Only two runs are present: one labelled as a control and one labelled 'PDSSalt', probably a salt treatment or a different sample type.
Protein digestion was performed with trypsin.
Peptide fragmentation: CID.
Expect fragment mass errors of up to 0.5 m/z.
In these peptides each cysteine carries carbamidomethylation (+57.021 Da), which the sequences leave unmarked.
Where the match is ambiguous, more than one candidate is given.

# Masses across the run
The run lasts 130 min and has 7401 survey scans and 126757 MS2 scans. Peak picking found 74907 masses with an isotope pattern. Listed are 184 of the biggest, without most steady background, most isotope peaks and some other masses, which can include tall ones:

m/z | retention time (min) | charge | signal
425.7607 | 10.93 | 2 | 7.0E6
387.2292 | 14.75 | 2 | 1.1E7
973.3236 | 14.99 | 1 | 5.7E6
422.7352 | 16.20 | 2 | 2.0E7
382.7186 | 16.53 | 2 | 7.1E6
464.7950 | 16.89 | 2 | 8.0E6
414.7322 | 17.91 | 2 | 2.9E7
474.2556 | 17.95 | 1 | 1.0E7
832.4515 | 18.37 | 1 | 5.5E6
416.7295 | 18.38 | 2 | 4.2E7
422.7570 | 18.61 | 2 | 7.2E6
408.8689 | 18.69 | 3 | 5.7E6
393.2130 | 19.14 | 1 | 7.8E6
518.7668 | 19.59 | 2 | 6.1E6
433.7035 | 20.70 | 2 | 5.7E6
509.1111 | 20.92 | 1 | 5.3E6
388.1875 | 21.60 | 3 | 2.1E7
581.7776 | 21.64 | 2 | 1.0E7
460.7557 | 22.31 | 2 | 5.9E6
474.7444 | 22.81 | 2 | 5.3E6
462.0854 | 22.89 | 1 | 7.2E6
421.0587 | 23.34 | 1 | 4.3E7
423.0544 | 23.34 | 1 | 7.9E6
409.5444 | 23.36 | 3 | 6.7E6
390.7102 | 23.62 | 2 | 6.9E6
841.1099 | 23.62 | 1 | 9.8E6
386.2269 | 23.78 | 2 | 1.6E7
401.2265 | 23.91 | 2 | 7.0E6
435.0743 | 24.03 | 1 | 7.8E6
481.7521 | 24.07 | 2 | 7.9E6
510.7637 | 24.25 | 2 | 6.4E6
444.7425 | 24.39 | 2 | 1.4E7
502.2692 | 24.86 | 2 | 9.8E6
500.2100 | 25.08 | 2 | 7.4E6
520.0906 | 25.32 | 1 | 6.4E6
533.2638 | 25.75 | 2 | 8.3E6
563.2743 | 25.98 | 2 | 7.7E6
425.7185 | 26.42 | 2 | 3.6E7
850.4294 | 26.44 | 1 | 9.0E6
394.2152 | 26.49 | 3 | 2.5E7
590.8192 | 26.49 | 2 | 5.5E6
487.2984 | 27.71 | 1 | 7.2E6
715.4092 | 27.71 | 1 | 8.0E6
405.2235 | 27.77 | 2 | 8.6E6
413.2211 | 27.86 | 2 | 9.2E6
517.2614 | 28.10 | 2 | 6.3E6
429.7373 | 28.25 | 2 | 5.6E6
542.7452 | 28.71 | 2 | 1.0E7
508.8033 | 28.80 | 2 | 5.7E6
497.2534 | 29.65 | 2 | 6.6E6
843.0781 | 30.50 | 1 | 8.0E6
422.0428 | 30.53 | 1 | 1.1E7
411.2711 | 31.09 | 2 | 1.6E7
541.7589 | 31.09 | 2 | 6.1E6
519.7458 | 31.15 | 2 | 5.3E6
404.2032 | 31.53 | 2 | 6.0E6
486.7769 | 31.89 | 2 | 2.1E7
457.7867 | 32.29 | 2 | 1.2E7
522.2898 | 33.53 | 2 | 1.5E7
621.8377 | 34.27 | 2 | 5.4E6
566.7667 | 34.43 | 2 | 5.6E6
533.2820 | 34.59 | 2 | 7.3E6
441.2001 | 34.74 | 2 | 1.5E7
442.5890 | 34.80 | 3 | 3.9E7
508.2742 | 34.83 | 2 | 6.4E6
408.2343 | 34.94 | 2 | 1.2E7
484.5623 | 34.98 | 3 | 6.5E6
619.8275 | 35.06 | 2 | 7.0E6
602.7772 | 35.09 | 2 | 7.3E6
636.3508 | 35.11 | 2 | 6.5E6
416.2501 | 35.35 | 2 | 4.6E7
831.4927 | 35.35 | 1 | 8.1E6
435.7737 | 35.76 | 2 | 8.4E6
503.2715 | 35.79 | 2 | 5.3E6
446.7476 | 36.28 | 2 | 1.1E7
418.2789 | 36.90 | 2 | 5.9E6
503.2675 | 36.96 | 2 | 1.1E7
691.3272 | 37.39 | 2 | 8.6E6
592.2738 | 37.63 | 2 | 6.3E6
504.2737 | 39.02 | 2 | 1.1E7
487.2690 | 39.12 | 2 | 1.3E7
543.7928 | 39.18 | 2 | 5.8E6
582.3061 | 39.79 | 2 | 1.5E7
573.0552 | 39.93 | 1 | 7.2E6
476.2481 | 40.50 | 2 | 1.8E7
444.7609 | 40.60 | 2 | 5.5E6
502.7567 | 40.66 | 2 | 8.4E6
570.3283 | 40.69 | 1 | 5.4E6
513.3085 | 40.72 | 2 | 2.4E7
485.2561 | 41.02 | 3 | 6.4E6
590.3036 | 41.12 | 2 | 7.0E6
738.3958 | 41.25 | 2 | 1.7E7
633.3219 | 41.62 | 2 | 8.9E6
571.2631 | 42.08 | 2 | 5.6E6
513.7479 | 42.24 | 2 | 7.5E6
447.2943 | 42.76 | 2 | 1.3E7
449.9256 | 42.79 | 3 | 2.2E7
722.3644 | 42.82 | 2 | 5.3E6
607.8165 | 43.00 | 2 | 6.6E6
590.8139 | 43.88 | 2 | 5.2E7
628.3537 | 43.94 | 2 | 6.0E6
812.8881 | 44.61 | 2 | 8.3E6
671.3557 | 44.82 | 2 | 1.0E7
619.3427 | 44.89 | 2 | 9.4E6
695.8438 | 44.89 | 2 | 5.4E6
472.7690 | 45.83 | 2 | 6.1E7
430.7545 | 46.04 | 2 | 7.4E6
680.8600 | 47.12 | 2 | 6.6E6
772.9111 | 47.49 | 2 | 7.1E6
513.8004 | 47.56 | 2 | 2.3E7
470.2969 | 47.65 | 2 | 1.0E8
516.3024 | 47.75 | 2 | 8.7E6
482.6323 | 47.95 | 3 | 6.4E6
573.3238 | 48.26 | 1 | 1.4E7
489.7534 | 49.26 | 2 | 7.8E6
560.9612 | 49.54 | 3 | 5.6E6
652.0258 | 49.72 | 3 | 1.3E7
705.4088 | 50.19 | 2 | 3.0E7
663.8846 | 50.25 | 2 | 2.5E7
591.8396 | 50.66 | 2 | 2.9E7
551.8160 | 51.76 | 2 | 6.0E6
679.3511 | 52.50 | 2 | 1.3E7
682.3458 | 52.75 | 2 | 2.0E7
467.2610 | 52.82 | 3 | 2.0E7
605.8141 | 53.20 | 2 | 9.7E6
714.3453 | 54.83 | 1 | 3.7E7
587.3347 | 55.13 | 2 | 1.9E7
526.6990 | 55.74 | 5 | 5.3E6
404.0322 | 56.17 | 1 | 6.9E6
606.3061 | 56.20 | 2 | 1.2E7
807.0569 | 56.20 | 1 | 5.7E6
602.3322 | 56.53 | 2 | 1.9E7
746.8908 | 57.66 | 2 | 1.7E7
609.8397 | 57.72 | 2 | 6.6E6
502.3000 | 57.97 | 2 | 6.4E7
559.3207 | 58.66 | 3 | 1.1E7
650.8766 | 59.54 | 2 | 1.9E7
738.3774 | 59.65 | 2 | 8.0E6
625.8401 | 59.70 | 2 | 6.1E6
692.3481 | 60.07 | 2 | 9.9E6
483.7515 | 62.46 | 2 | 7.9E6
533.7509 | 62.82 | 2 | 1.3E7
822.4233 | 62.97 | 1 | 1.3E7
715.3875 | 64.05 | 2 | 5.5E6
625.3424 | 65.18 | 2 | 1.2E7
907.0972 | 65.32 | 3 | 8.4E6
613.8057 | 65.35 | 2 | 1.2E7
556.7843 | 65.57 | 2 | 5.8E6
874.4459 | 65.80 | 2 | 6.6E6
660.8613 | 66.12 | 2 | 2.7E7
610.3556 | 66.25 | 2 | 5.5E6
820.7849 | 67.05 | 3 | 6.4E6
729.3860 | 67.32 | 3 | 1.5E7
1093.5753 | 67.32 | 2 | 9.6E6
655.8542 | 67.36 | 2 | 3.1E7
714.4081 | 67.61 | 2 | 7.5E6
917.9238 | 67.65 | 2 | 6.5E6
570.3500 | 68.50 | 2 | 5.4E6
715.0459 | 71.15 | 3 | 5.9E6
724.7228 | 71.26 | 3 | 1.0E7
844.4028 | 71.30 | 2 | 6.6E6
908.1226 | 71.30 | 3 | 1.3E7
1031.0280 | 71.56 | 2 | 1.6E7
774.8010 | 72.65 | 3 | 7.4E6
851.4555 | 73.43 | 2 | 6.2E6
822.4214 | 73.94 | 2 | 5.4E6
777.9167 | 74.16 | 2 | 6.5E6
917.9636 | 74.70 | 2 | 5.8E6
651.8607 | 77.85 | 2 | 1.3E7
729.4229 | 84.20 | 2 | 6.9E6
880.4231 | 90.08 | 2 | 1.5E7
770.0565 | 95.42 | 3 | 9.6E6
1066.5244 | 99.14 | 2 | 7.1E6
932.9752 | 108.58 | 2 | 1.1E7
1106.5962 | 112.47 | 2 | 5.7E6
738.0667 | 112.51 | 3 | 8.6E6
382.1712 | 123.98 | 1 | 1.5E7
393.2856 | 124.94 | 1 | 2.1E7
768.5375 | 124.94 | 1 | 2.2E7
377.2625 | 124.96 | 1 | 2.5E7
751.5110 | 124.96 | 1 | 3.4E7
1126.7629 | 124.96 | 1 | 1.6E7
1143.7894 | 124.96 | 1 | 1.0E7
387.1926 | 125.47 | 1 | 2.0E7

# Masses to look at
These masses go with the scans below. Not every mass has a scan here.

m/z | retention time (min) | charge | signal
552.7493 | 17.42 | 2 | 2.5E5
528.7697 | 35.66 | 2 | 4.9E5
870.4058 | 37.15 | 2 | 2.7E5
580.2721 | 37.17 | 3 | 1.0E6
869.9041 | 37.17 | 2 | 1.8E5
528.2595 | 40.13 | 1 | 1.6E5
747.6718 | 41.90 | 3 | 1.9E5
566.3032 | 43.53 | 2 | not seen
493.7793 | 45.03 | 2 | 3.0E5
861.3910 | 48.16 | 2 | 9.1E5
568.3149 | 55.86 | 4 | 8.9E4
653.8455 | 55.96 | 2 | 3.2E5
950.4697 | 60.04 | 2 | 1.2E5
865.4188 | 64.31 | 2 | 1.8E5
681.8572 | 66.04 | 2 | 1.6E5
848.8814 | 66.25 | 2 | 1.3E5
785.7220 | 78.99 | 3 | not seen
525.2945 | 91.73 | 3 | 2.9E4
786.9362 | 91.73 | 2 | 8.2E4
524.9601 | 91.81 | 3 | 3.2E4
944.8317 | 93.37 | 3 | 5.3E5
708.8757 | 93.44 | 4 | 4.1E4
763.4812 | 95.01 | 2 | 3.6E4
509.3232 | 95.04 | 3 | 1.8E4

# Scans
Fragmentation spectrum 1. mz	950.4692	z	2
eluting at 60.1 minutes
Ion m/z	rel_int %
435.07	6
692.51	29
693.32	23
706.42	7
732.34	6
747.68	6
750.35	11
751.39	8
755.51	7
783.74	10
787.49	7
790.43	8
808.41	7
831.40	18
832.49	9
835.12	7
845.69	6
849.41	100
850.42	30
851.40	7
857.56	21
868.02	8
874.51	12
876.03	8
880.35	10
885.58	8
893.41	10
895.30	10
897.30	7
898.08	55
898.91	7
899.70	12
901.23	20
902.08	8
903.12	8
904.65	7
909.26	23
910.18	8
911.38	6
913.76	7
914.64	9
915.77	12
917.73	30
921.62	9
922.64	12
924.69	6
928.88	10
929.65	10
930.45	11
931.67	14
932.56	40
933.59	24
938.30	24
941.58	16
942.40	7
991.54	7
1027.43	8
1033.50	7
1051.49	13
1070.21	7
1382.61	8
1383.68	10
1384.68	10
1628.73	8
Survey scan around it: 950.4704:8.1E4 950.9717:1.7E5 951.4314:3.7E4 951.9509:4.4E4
Marked peaks:
931.67 → y10
435.07 → b4
1628.73 → b17
755.51 → y8-18
849.41 → y17-18^2
880.35 → b8-18
898.08 → y18-18^2 or b8
941.58 → p-18^2
Peptide call: SPLHQSTFAASTSNGAAPR
P(correct): 35%
Next best: VVRYHMSQFYYGPRP 10%

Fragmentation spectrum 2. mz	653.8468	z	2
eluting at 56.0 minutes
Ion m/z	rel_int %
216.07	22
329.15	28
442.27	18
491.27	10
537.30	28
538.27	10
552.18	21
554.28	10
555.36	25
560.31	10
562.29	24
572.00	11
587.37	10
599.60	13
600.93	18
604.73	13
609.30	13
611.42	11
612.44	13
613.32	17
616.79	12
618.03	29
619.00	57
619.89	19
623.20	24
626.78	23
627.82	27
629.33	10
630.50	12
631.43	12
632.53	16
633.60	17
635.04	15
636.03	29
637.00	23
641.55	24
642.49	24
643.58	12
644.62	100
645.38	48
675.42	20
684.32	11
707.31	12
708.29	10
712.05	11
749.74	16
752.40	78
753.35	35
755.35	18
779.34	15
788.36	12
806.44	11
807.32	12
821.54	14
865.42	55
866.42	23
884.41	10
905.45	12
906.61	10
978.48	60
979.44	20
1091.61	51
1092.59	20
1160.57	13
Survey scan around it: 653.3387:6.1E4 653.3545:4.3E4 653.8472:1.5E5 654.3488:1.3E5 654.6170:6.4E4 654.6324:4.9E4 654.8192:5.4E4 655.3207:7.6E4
Marked peaks:
552.18 → y4
623.20 → y5 +A
752.40 → y6 +E
865.42 → y7 +L
978.48 → y8 +I
1091.61 → y9 +I
216.07 → b2 +SQ
329.15 → b3 +I
442.27 → b4 +I
555.36 → b5 +L
684.32 → b6 +E
755.35 → b7 +A
884.41 → b8 +E
1160.57 → b10 +EF
537.30 → b5-18
644.62 → p-18^2
753.35 → y6 13C
979.44 → y8 13C
1092.59 → y9 13C
Peptide call: SQIILEAEEFK
P(correct): 99%
Next best: none in contention

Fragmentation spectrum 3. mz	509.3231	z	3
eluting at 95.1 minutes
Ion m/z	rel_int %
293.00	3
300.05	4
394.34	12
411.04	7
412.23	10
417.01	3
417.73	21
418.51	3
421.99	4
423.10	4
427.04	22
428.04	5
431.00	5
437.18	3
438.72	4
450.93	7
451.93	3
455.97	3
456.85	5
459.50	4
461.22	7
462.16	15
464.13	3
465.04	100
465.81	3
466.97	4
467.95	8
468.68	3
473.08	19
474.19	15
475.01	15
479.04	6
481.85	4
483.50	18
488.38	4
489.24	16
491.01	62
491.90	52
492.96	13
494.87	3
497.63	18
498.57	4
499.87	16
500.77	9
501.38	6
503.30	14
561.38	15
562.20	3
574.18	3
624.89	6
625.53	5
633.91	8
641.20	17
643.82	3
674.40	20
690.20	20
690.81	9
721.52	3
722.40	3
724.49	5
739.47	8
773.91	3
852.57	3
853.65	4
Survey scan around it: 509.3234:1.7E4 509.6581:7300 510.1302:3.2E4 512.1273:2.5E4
Marked peaks:
561.38 → y5
674.40 → y6 +L
394.34 → y7^2 +L
501.38 → y9^2 +LT
739.47 → b7
852.57 → b8 +L
427.04 → b8^2
483.50 → b9^2 +L
633.91 → b12^2 +ETA
690.81 → b13^2 +I
417.73 → b8-18^2
503.30 → p-18^3
562.20 → y5 13C
Peptide call: VQLLALTLLETAIK
P(correct): 90%
Next best: none in contention

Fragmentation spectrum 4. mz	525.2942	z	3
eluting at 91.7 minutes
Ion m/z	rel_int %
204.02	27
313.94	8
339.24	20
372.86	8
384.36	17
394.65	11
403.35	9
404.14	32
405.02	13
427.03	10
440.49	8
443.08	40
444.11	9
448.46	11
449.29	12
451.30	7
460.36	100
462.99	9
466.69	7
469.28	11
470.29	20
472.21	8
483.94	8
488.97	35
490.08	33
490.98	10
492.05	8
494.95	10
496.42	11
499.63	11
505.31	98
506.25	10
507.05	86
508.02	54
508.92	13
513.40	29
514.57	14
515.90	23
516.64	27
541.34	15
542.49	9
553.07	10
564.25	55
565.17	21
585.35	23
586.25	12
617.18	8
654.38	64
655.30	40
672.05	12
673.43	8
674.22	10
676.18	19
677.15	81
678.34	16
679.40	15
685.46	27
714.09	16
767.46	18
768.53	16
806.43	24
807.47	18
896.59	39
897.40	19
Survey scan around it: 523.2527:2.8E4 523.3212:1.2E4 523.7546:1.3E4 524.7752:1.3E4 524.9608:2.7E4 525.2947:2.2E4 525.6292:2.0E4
Marked peaks:
204.02 → y2 +GK
404.14 → y4 +SL
564.25 → y5 +C
677.15 → y6 +L
806.43 → y7 +E
460.36 → y8^2 +L
617.18 → y11^2 +EAI
673.43 → y12^2 +L
470.29 → b5
541.34 → b6 +A
654.38 → b7 +I
767.46 → b8 +L
384.36 → b8^2
896.59 → b9 +E
505.31 → b10^2 +L
585.35 → b11^2 +C
685.46 → b13^2 +SL
451.30 → y8-18^2
714.09 → b14^2 or y13-18^2
565.17 → y5 13C
678.34 → y6 13C
897.40 → b9 13C
Peptide call: AGVLEAILELCSLGK picked at isotope +1
P(correct): 99%
Next best: none in contention

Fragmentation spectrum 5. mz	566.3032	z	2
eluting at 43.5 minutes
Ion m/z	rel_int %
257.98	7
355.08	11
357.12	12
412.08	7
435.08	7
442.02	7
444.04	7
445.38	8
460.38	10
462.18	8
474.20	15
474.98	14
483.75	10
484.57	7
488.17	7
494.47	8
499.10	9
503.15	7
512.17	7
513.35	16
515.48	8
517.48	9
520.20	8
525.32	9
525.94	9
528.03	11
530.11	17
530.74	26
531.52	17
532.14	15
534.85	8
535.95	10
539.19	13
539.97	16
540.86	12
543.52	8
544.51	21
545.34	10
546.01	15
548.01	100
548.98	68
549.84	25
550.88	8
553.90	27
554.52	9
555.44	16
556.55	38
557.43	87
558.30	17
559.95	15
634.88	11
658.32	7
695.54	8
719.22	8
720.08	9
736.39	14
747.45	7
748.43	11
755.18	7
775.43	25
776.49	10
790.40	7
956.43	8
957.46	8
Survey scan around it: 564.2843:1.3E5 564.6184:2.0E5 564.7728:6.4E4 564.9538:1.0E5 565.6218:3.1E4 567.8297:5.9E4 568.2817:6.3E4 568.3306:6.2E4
Marked peaks:
474.20 → y4
775.43 → y7 +STL
257.98 → b3 +DAA
357.12 → b4 +V
444.04 → b5 +S
658.32 → b7 +TL
957.46 → b10 +AEV
557.43 → p-18^2
776.49 → y7 13C
Peptide call: DAAVSTLAEVR
P(correct): 90%
Next best: none in contention

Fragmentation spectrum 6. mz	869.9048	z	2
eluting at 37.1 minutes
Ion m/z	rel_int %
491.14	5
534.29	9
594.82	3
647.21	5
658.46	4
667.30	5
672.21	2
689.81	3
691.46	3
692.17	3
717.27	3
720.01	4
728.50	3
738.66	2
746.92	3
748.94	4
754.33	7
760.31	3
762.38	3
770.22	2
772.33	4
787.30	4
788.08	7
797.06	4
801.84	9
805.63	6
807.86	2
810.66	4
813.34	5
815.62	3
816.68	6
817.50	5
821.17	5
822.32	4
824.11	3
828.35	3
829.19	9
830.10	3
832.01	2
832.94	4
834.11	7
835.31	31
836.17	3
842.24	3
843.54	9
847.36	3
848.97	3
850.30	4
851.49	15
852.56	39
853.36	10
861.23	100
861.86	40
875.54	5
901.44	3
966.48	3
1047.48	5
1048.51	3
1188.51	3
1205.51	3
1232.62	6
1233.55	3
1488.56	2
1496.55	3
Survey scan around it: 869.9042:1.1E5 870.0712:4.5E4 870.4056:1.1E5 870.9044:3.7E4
Marked peaks:
534.29 → y4
647.21 → y5 +I
760.31 → y6 +L
875.54 → y7 +D
1047.48 → y9 +GD
1232.62 → y11 +GQ
1496.55 → y13 +YT
692.17 → b6
1205.51 → b11
847.36 → b8-17
1188.51 → b11-17
1488.56 → b13-17
861.23 → p-18^2
861.86 → p-17^2
1048.51 → y9 13C
1233.55 → y11 13C
Peptide call: QNYTGQGDDLIYHSK
P(correct): 99%
Next best: none in contention

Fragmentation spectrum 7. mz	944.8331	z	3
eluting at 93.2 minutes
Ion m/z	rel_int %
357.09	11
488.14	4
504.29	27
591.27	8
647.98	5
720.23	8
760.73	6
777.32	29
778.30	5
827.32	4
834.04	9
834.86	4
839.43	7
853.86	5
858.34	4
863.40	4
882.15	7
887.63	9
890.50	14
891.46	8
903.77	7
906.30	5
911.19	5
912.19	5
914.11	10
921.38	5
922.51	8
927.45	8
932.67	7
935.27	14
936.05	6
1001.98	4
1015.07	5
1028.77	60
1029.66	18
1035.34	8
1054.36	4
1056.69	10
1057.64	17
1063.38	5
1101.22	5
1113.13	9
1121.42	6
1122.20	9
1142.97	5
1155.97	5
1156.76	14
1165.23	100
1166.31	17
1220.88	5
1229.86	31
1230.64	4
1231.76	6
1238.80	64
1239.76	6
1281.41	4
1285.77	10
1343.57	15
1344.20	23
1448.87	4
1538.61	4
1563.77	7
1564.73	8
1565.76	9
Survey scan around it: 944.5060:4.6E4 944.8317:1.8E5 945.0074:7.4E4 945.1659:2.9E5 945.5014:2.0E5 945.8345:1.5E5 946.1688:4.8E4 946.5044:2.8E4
Marked peaks:
357.09 → y3 +PIK
504.29 → y4 +F
720.23 → y6 +ES
777.32 → y7 +G
1538.61 → y13
935.27 → b9
834.04 → b15^2
890.50 → b16^2 +L
1028.77 → b18^2 +LY
1056.69 → b19^2 +G
1121.42 → b20^2 +E
1165.23 → b21^2 +S
1238.80 → b22^2 +F
1343.57 → b24^2 +PI
1035.34 → y9-18
1155.97 → b21-18^2
1229.86 → b22-18^2 or b22-17^2
778.30 → y7 13C
Peptide call: AAIRDPDPVVFLENELLYGESFPIK
P(correct): 90%
Next best: none in contention

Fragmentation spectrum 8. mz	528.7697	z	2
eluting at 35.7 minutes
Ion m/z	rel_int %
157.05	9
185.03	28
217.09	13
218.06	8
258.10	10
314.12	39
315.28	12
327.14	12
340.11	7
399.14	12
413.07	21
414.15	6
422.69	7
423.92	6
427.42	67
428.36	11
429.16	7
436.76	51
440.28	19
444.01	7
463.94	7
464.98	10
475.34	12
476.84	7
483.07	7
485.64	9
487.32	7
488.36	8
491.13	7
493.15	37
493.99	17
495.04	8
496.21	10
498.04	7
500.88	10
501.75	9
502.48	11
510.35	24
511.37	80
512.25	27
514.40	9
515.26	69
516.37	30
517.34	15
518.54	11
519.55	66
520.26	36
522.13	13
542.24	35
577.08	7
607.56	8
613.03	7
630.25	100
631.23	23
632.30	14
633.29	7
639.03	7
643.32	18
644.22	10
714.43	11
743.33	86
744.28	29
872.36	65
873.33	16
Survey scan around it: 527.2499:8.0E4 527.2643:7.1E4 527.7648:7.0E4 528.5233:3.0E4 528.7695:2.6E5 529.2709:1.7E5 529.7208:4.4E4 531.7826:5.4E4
Marked peaks:
515.26 → y4
258.10 → y4^2
630.25 → y5 +D
743.33 → y6 +I
872.36 → y7 +E
436.76 → y7^2
493.15 → y8^2 +L
185.03 → b2 +AL
314.12 → b3 +E
542.24 → b5 +ID
157.05 → y1-18 or a2
519.55 → p-18^2
516.37 → y4 13C
631.23 → y5 13C
744.28 → y6 13C
873.33 → y7 13C
Peptide call: ALEIDPENR
P(correct): 99%
Next best: none in contention

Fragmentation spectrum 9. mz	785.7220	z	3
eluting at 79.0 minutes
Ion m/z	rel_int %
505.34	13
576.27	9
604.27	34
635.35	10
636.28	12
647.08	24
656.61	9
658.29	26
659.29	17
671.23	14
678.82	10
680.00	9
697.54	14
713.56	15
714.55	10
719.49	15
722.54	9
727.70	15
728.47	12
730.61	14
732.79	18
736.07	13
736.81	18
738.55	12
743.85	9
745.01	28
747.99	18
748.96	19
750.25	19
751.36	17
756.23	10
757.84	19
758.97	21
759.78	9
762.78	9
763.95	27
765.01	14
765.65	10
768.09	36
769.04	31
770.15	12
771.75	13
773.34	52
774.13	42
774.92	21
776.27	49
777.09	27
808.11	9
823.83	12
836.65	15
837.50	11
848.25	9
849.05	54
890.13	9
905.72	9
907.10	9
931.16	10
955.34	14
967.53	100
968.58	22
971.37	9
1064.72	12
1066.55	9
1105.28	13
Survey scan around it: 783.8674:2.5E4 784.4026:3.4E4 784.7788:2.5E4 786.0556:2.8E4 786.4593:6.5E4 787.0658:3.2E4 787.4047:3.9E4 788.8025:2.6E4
Marked peaks: none
Peptide call: unknown

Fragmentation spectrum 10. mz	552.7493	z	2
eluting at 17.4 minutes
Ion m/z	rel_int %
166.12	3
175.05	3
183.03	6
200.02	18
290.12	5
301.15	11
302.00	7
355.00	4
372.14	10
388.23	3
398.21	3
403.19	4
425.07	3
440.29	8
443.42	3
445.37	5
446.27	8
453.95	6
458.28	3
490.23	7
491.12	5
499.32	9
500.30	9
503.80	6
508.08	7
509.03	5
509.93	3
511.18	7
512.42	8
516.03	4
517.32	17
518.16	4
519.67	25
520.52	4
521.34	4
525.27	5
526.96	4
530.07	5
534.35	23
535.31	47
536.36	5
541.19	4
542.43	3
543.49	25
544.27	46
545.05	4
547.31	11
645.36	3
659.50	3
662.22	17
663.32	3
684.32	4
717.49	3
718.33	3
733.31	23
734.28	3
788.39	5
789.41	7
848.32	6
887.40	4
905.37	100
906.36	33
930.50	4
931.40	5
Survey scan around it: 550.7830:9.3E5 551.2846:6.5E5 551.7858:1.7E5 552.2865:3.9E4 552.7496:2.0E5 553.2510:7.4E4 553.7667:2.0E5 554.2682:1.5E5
Marked peaks:
175.05 → y1 +R
290.12 → y2 +D
403.19 → y3 +L
490.23 → y4 +S
547.31 → y5 +G
662.22 → y6 +D
733.31 → y7 +A
848.32 → y8 +D
905.37 → y9 +G
517.32 → y10^2 +Q
200.02 → b2 +AQ
372.14 → b4 +GD
930.50 → b10
887.40 → y9-18
183.03 → b2-17
355.00 → b4-17
541.19 → b6-17
684.32 → b8-18
543.49 → p-18^2
663.32 → y6 13C
734.28 → y7 13C
906.36 → y9 13C
Peptide call: AQGDADGSLDR
P(correct): 99%
Next best: none in contention

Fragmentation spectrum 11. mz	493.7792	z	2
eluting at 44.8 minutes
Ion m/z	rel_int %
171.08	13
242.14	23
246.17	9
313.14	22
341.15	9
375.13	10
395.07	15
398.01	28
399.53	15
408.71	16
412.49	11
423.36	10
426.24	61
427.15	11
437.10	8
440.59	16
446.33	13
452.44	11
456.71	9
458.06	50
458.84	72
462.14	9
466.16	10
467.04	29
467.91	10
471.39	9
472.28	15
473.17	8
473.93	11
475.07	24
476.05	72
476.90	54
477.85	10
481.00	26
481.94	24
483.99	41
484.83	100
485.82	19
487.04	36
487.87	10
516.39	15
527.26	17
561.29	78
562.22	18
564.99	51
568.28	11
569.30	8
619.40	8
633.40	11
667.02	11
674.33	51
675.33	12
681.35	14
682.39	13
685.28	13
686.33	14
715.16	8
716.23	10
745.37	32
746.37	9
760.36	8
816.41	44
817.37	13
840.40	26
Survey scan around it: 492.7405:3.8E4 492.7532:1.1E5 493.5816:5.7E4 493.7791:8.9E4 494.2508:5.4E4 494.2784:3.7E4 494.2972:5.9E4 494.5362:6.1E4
Marked peaks:
246.17 → y2 +VK
375.13 → y3 +E
561.29 → y5 +AD
674.33 → y6 +I
745.37 → y7 +A
816.41 → y8 +A
408.71 → y8^2
171.08 → b2 +GL
242.14 → b3 +A
313.14 → b4 +A
426.24 → b5 +I
840.40 → b9
484.83 → p-18^2
427.15 → b5 13C
562.22 → y5 13C
675.33 → y6 13C
746.37 → y7 13C
817.37 → y8 13C
Peptide call: GLAAIADEVK
P(correct): 99%
Next best: none in contention

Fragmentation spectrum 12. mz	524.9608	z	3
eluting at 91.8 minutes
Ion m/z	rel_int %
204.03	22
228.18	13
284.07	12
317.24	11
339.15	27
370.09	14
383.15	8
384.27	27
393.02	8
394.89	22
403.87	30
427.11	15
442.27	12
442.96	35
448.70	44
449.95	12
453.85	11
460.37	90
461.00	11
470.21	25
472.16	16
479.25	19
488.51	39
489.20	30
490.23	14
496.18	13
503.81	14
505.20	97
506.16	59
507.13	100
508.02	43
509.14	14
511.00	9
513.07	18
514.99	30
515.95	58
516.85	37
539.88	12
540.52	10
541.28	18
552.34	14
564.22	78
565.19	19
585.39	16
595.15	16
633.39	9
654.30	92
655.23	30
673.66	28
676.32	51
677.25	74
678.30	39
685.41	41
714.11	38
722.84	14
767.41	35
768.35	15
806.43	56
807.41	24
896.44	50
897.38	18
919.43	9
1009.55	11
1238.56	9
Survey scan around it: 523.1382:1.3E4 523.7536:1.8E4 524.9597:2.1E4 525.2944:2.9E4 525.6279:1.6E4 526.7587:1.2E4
Marked peaks:
204.03 → y2 +GK
317.24 → y3 +L
564.22 → y5 +CS
677.25 → y6 +L
339.15 → y6^2
806.43 → y7 +E
403.87 → y7^2
919.43 → y8 +L
460.37 → y8^2
552.34 → y10^2 +AI
673.66 → y12^2 +LE
722.84 → y13^2 +V
228.18 → b3 +AGV
470.21 → b5 +LE
541.28 → b6 +A
654.30 → b7 +I
767.41 → b8 +L
384.27 → b8^2
896.44 → b9 +E
448.70 → b9^2
1009.55 → b10 +L
505.20 → b10^2
585.39 → b11^2 +C
685.41 → b13^2 +SL
714.11 → b14^2 +G
1238.56 → b12-18
676.32 → b13-18^2
565.19 → y5 13C
655.23 → b7 13C
678.30 → y6 13C
768.35 → b8 13C
807.41 → y7 13C
897.38 → b9 13C
Peptide call: AGVLEAILELCSLGK
P(correct): 99%
Next best: none in contention

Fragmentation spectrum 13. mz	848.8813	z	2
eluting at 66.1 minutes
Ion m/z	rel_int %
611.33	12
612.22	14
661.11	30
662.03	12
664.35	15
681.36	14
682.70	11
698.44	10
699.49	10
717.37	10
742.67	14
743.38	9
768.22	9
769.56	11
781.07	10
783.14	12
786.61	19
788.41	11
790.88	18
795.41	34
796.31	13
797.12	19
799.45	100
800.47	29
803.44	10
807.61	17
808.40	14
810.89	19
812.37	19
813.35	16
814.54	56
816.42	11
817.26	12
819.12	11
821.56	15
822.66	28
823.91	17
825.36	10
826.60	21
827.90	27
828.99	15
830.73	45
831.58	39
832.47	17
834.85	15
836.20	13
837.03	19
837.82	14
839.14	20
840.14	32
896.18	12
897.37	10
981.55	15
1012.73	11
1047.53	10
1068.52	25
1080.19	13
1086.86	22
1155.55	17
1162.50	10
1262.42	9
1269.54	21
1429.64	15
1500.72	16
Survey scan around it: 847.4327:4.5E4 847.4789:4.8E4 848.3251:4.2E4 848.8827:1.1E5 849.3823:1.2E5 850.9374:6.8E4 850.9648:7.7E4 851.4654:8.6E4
Marked peaks:
664.35 → y5
795.41 → y6 +M
981.55 → y7 +W
1068.52 → y8 +S
1155.55 → y9 +S
1269.54 → y10 +N
1429.64 → y11 +C
1500.72 → y12 +A
799.45 → y13^2 +P
1262.42 → b11
611.33 → b6-18
612.22 → b6-17
840.14 → p-18^2
796.31 → y6 13C
Peptide call: VPACNSSWMNDFIR
P(correct): 99%
Next best: none in contention

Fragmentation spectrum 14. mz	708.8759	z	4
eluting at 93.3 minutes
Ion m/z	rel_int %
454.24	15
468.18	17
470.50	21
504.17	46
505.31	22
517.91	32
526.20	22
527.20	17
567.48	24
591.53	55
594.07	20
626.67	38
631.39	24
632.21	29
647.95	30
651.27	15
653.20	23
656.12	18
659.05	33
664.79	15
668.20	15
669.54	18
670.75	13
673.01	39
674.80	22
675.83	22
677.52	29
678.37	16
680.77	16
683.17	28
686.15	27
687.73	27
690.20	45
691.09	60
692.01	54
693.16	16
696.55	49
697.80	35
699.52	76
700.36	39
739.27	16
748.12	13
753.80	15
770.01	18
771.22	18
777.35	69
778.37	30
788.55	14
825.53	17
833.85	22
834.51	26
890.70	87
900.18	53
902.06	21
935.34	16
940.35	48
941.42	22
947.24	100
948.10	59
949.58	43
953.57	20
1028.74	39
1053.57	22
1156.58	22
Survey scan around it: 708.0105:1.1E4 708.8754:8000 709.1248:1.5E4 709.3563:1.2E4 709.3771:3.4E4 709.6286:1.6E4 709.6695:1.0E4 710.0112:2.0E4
Same neutral mass as scan 7, at another charge and at about the same time. The peaks in common include scan 7's b9, b15^2, b16^2, b18^2, y4 and y7.
Marked peaks:
504.17 → y4
777.35 → y7 +GES
940.35 → y8 +Y
1053.57 → y9 +L
770.01 → y13^2
900.18 → y15^2 +FL
949.58 → y16^2 +V
739.27 → b7
935.34 → b9 +PV
468.18 → b9^2
517.91 → b10^2 +V
647.95 → b12^2 +FL
833.85 → b15^2 +ENE
890.70 → b16^2 +L
947.24 → b17^2 +L
1028.74 → b18^2 +Y
591.53 → b11^2 or y5
778.37 → y7 13C
941.42 → y8 13C
Peptide call: AAIRDPDPVVFLENELLYGESFPIK
P(correct): 90%
Next best: none in contention

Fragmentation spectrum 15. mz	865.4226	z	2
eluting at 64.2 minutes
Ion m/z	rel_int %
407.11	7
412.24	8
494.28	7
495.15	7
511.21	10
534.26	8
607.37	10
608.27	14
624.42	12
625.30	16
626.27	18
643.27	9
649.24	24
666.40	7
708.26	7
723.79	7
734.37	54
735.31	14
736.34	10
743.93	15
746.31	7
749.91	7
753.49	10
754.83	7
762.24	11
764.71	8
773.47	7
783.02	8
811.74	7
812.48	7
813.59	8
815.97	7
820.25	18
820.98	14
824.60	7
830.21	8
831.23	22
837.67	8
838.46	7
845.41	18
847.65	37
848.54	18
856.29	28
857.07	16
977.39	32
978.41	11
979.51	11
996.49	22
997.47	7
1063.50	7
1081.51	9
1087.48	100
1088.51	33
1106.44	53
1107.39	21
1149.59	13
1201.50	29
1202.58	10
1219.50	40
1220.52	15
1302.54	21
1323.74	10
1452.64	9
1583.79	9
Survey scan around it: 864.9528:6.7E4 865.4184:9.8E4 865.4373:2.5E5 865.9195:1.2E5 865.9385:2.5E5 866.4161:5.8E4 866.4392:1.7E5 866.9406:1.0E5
Marked peaks:
534.26 → y4
649.24 → y5 +D
762.24 → y6 +I
1087.48 → y9 +PDL
1201.50 → y10 +N
1302.54 → y11 +T
708.26 → y12^2 +L
743.93 → y13^2 +A
643.27 → b6
1081.51 → b10
511.21 → b5-18
625.30 → b6-18
626.27 → b6-17
1063.50 → b10-18
856.29 → p-18^2
1088.51 → y9 13C
1202.58 → y10 13C
Peptide call: GWALTNPDLIDQCAR
P(correct): 99%
Next best: none in contention

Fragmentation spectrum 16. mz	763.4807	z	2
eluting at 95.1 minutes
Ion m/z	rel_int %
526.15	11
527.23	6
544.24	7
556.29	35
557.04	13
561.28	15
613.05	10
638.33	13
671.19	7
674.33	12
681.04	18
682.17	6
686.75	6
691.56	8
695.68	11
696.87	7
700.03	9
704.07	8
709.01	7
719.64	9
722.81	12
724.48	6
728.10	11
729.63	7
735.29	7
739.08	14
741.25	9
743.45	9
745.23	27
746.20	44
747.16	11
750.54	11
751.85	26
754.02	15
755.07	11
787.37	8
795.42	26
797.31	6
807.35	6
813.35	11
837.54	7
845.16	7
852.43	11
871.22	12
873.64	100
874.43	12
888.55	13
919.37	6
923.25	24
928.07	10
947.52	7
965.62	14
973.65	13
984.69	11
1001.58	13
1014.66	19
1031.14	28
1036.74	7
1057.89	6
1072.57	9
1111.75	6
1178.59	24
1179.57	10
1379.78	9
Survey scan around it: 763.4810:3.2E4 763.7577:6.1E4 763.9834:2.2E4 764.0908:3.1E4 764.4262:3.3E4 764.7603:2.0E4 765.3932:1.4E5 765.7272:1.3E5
Same neutral mass as scan 3, at another charge and at about the same time. The peaks in common include scan 3's b8, y5 and y6.
Marked peaks:
561.28 → y5
674.33 → y6 +L
787.37 → y7 +L
888.55 → y8 +T
1001.58 → y9 +L
1072.57 → y10 +A
638.33 → b6
852.43 → b8 +TL
965.62 → b9 +L
1379.78 → b13
544.24 → y5-17
947.52 → b9-18
1178.59 → b11-17
1179.57 → b11-17 13C
Peptide call: VQLLALTLLETAIK
P(correct): 99%
Next best: none in contention

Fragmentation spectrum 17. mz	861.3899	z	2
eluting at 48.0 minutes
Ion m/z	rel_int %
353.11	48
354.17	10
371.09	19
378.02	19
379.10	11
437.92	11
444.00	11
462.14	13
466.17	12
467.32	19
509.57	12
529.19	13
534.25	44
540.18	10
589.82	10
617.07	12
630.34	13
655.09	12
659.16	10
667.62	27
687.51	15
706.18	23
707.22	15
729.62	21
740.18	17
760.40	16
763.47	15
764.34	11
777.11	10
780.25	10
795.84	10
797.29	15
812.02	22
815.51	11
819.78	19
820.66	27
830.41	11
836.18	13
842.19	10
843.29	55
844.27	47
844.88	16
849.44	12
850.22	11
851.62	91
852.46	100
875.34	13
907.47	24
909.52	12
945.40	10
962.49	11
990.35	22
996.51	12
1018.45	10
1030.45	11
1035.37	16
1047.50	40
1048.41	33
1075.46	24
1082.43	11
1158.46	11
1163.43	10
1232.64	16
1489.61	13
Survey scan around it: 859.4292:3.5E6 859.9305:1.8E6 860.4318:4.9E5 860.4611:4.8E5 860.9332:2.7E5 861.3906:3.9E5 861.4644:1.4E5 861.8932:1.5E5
Compared with scan 6, this peptide measures about 17.03 Da lighter. Shared peaks include that scan's y4, y6, y7, y9 and y11.
Marked peaks:
534.25 → y4
760.40 → y6 +LI
875.34 → y7 +D
990.35 → y8 +D
1047.50 → y9 +G
1232.64 → y11 +GQ
617.07 → y11^2
1075.46 → b10
630.34 → y5-17
1030.45 → y9-17
529.19 → b5-18
945.40 → b9-17
462.14 → a4
371.09 → b3-18 or y3
852.46 → p-18^2
1048.41 → y9 13C
Peptide call: [-17.0265]-QNYTGQGDDLIYHSK
P(correct): 99%
Next best: none in contention

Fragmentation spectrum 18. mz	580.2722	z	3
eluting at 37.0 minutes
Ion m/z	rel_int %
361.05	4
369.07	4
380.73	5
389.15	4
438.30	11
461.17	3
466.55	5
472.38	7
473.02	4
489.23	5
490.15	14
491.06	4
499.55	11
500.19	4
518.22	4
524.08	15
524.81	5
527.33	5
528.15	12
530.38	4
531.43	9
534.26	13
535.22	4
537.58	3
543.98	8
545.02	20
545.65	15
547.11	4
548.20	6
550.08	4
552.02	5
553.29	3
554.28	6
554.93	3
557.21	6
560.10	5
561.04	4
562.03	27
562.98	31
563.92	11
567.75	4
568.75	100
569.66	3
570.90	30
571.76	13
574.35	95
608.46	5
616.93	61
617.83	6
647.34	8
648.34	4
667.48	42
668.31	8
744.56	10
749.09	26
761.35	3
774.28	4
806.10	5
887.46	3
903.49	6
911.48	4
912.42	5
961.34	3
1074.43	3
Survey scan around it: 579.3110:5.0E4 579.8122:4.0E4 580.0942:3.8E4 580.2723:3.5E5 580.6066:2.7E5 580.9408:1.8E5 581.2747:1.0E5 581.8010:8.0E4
Marked peaks:
534.26 → y4
647.34 → y5 +I
438.30 → y7^2 +DL
524.08 → y9^2 +GD
616.93 → y11^2 +GQ
667.48 → y12^2 +T
499.55 → y13^3 +Y
490.15 → b9^2 or b4-17
749.09 → b7 or y13^2
574.35 → p-18^3
535.22 → y4 13C
648.34 → y5 13C
Peptide call: QNYTGQGDDLIYHSK
P(correct): 99%
Next best: none in contention

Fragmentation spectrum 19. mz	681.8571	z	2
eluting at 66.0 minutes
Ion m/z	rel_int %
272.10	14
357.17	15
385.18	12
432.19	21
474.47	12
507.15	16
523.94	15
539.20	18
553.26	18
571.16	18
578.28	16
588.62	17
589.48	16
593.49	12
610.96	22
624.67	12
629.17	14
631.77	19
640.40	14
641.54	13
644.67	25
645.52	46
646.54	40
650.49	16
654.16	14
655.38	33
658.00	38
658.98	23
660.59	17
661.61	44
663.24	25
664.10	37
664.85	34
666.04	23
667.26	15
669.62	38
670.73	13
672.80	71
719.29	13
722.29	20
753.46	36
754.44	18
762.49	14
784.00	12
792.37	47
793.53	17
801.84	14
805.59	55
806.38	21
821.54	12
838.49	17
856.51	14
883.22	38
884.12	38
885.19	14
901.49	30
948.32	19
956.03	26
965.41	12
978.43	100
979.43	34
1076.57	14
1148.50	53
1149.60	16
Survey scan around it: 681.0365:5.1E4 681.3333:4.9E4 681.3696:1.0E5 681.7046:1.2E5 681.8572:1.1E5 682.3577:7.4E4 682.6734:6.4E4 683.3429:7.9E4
Marked peaks:
507.15 → y4
578.28 → y5 +A
792.37 → y7 +DV
978.43 → y8 +W
1148.50 → y10 +GL
272.10 → b3 +TLG
385.18 → b4 +L
571.16 → b5 +W
856.51 → b8 +DVA
553.26 → b5-18
838.49 → b8-18
357.17 → a4
672.80 → p-18^2
793.53 → y7 13C
979.43 → y8 13C
1149.60 → y10 13C
Peptide call: TLGLWDVACTVK
P(correct): 99%
Next best: none in contention

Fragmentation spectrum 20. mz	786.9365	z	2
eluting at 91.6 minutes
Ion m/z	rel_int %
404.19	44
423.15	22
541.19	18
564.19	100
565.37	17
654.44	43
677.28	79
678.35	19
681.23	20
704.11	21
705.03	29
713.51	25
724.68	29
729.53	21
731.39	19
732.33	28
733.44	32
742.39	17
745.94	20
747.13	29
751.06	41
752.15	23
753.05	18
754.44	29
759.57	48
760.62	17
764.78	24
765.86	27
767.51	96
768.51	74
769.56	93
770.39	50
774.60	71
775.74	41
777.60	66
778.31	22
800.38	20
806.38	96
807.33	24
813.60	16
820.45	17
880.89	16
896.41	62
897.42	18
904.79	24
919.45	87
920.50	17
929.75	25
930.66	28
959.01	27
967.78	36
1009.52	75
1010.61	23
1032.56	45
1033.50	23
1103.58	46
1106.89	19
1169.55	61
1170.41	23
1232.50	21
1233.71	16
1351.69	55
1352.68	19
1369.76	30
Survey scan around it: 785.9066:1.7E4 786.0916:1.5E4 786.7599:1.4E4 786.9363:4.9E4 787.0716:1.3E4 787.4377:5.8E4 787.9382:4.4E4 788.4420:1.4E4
The same neutral mass as scan 12, at another charge and at about the same time. Recurring here: that scan's b7, b8, b9, b10, y5, y6, y7 and y8.
Marked peaks:
404.19 → y4
564.19 → y5 +C
677.28 → y6 +L
806.38 → y7 +E
919.45 → y8 +L
1032.56 → y9 +I
1103.58 → y10 +A
1232.50 → y11 +E
541.19 → b6
654.44 → b7 +I
767.51 → b8 +L
896.41 → b9 +E
1009.52 → b10 +L
1169.55 → b11 +C
1369.76 → b13 +SL
1351.69 → b13-18
777.60 → p-18^2
565.37 → y5 13C
678.35 → y6 13C
807.33 → y7 13C
897.42 → b9 13C
920.50 → y8 13C
1010.61 → b10 13C
1033.50 → y9 13C
1170.41 → b11 13C
1352.68 → b13-18 13C
Peptide call: AGVLEAILELCSLGK
P(correct): 99%
Next best: none in contention

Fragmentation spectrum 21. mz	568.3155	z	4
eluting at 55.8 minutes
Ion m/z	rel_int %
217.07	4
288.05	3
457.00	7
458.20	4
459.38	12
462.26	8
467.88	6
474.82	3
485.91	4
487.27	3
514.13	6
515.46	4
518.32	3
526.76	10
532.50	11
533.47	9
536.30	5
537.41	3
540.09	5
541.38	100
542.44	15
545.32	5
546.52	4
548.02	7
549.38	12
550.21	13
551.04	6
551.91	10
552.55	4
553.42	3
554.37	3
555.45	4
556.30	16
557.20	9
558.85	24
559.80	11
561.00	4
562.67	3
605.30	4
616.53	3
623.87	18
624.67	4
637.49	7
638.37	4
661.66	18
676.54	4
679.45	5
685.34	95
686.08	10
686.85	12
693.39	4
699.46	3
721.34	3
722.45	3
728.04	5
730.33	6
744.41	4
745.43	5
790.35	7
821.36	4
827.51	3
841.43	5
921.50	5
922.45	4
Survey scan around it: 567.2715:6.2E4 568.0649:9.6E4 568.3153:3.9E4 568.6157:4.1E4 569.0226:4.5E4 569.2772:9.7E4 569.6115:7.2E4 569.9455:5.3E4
Marked peaks:
459.38 → y8^2
637.49 → y11^2 +DQL
686.85 → y12^2 +V
827.51 → y15^2 +PAL
623.87 → y17^3 +SK
661.66 → y18^3 +L
685.34 → y19^3 +A
217.07 → b2 +SE
288.05 → b3 +A
556.30 → b11^2
Peptide call: SEALSKPALVDQLGLESIKDR picked at isotope +1
P(correct): 99%
Next best: none in contention

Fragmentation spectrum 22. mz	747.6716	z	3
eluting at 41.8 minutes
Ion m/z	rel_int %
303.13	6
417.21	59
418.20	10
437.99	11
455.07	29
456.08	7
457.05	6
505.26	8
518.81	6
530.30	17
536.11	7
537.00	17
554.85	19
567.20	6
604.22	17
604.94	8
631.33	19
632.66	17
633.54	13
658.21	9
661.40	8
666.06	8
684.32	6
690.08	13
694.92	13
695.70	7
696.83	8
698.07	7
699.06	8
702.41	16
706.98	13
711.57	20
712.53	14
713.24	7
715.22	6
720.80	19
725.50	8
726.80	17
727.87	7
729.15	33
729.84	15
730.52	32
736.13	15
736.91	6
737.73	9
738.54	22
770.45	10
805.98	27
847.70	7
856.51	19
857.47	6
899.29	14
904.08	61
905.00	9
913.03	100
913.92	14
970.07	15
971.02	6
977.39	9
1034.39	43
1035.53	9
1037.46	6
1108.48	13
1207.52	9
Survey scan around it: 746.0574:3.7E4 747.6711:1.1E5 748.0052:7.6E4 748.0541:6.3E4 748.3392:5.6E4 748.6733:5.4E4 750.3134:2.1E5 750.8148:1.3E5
Marked peaks:
303.13 → y2 +QR
417.21 → y3 +N
530.30 → y4 +I
631.33 → y5 +T
702.41 → y6 +A
977.39 → y8 +DC
567.20 → y10^2 +VG
1037.46 → b8
1108.48 → b9 +A
554.85 → b9^2
1207.52 → b10 +V
604.22 → b10^2
632.66 → b11^2 +G
770.45 → b13^2 +DC
805.98 → b14^2 +A
856.51 → b15^2 +T
913.03 → b16^2 +I
970.07 → b17^2 +N
904.08 → b16-18^2
1034.39 → y9 or b18^2
418.20 → y3 13C
Peptide call: VRECDDVYAVGDCATINQR
P(correct): 99%
Next best: none in contention

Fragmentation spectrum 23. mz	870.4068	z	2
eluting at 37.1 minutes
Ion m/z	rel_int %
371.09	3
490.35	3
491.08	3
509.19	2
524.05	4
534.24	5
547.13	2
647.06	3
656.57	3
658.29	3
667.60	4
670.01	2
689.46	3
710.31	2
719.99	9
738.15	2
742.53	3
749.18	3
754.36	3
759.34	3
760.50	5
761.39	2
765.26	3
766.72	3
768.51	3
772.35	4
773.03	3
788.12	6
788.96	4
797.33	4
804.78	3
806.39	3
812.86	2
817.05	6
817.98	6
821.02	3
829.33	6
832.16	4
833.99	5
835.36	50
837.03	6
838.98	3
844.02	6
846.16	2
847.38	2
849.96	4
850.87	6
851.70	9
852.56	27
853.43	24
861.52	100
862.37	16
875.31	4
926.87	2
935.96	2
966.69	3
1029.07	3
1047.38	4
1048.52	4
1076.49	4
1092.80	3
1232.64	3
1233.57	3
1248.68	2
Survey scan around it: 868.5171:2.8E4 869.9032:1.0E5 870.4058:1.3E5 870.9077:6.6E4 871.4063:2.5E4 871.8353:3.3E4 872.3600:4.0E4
Marked peaks:
371.09 → y3 +HSK
534.24 → y4 +Y
760.50 → y6 +LI
1232.64 → y11
547.13 → b5-17
847.38 → b8-17
761.39 → y6 13C
Peptide call: QNYTGQGDDLIYHSK picked at isotope +1
P(correct): 95%
Next best: none in contention

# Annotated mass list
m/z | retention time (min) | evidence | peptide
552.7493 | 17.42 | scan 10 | AQGDADGSLDR
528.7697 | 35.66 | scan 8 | ALEIDPENR
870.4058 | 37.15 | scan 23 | QNYTGQGDDLIYHSK picked at isotope +1
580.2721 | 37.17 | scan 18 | QNYTGQGDDLIYHSK
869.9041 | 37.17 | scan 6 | QNYTGQGDDLIYHSK
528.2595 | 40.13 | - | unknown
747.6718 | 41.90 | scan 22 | VRECDDVYAVGDCATINQR
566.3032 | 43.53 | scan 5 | DAAVSTLAEVR
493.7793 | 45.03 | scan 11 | GLAAIADEVK
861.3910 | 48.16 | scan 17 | [-17.0265]-QNYTGQGDDLIYHSK
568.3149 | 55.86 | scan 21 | SEALSKPALVDQLGLESIKDR picked at isotope +1
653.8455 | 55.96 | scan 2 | SQIILEAEEFK
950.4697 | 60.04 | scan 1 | SPLHQSTFAASTSNGAAPR (only a guess)
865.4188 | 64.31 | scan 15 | GWALTNPDLIDQCAR
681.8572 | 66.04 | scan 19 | TLGLWDVACTVK
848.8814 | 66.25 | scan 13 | VPACNSSWMNDFIR
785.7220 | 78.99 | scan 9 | unknown
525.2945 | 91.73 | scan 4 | AGVLEAILELCSLGK picked at isotope +1
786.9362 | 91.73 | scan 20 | AGVLEAILELCSLGK
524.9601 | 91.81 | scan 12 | AGVLEAILELCSLGK
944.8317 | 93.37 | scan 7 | AAIRDPDPVVFLENELLYGESFPIK
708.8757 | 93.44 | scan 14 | AAIRDPDPVVFLENELLYGESFPIK
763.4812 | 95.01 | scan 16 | VQLLALTLLETAIK
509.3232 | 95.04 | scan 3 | VQLLALTLLETAIK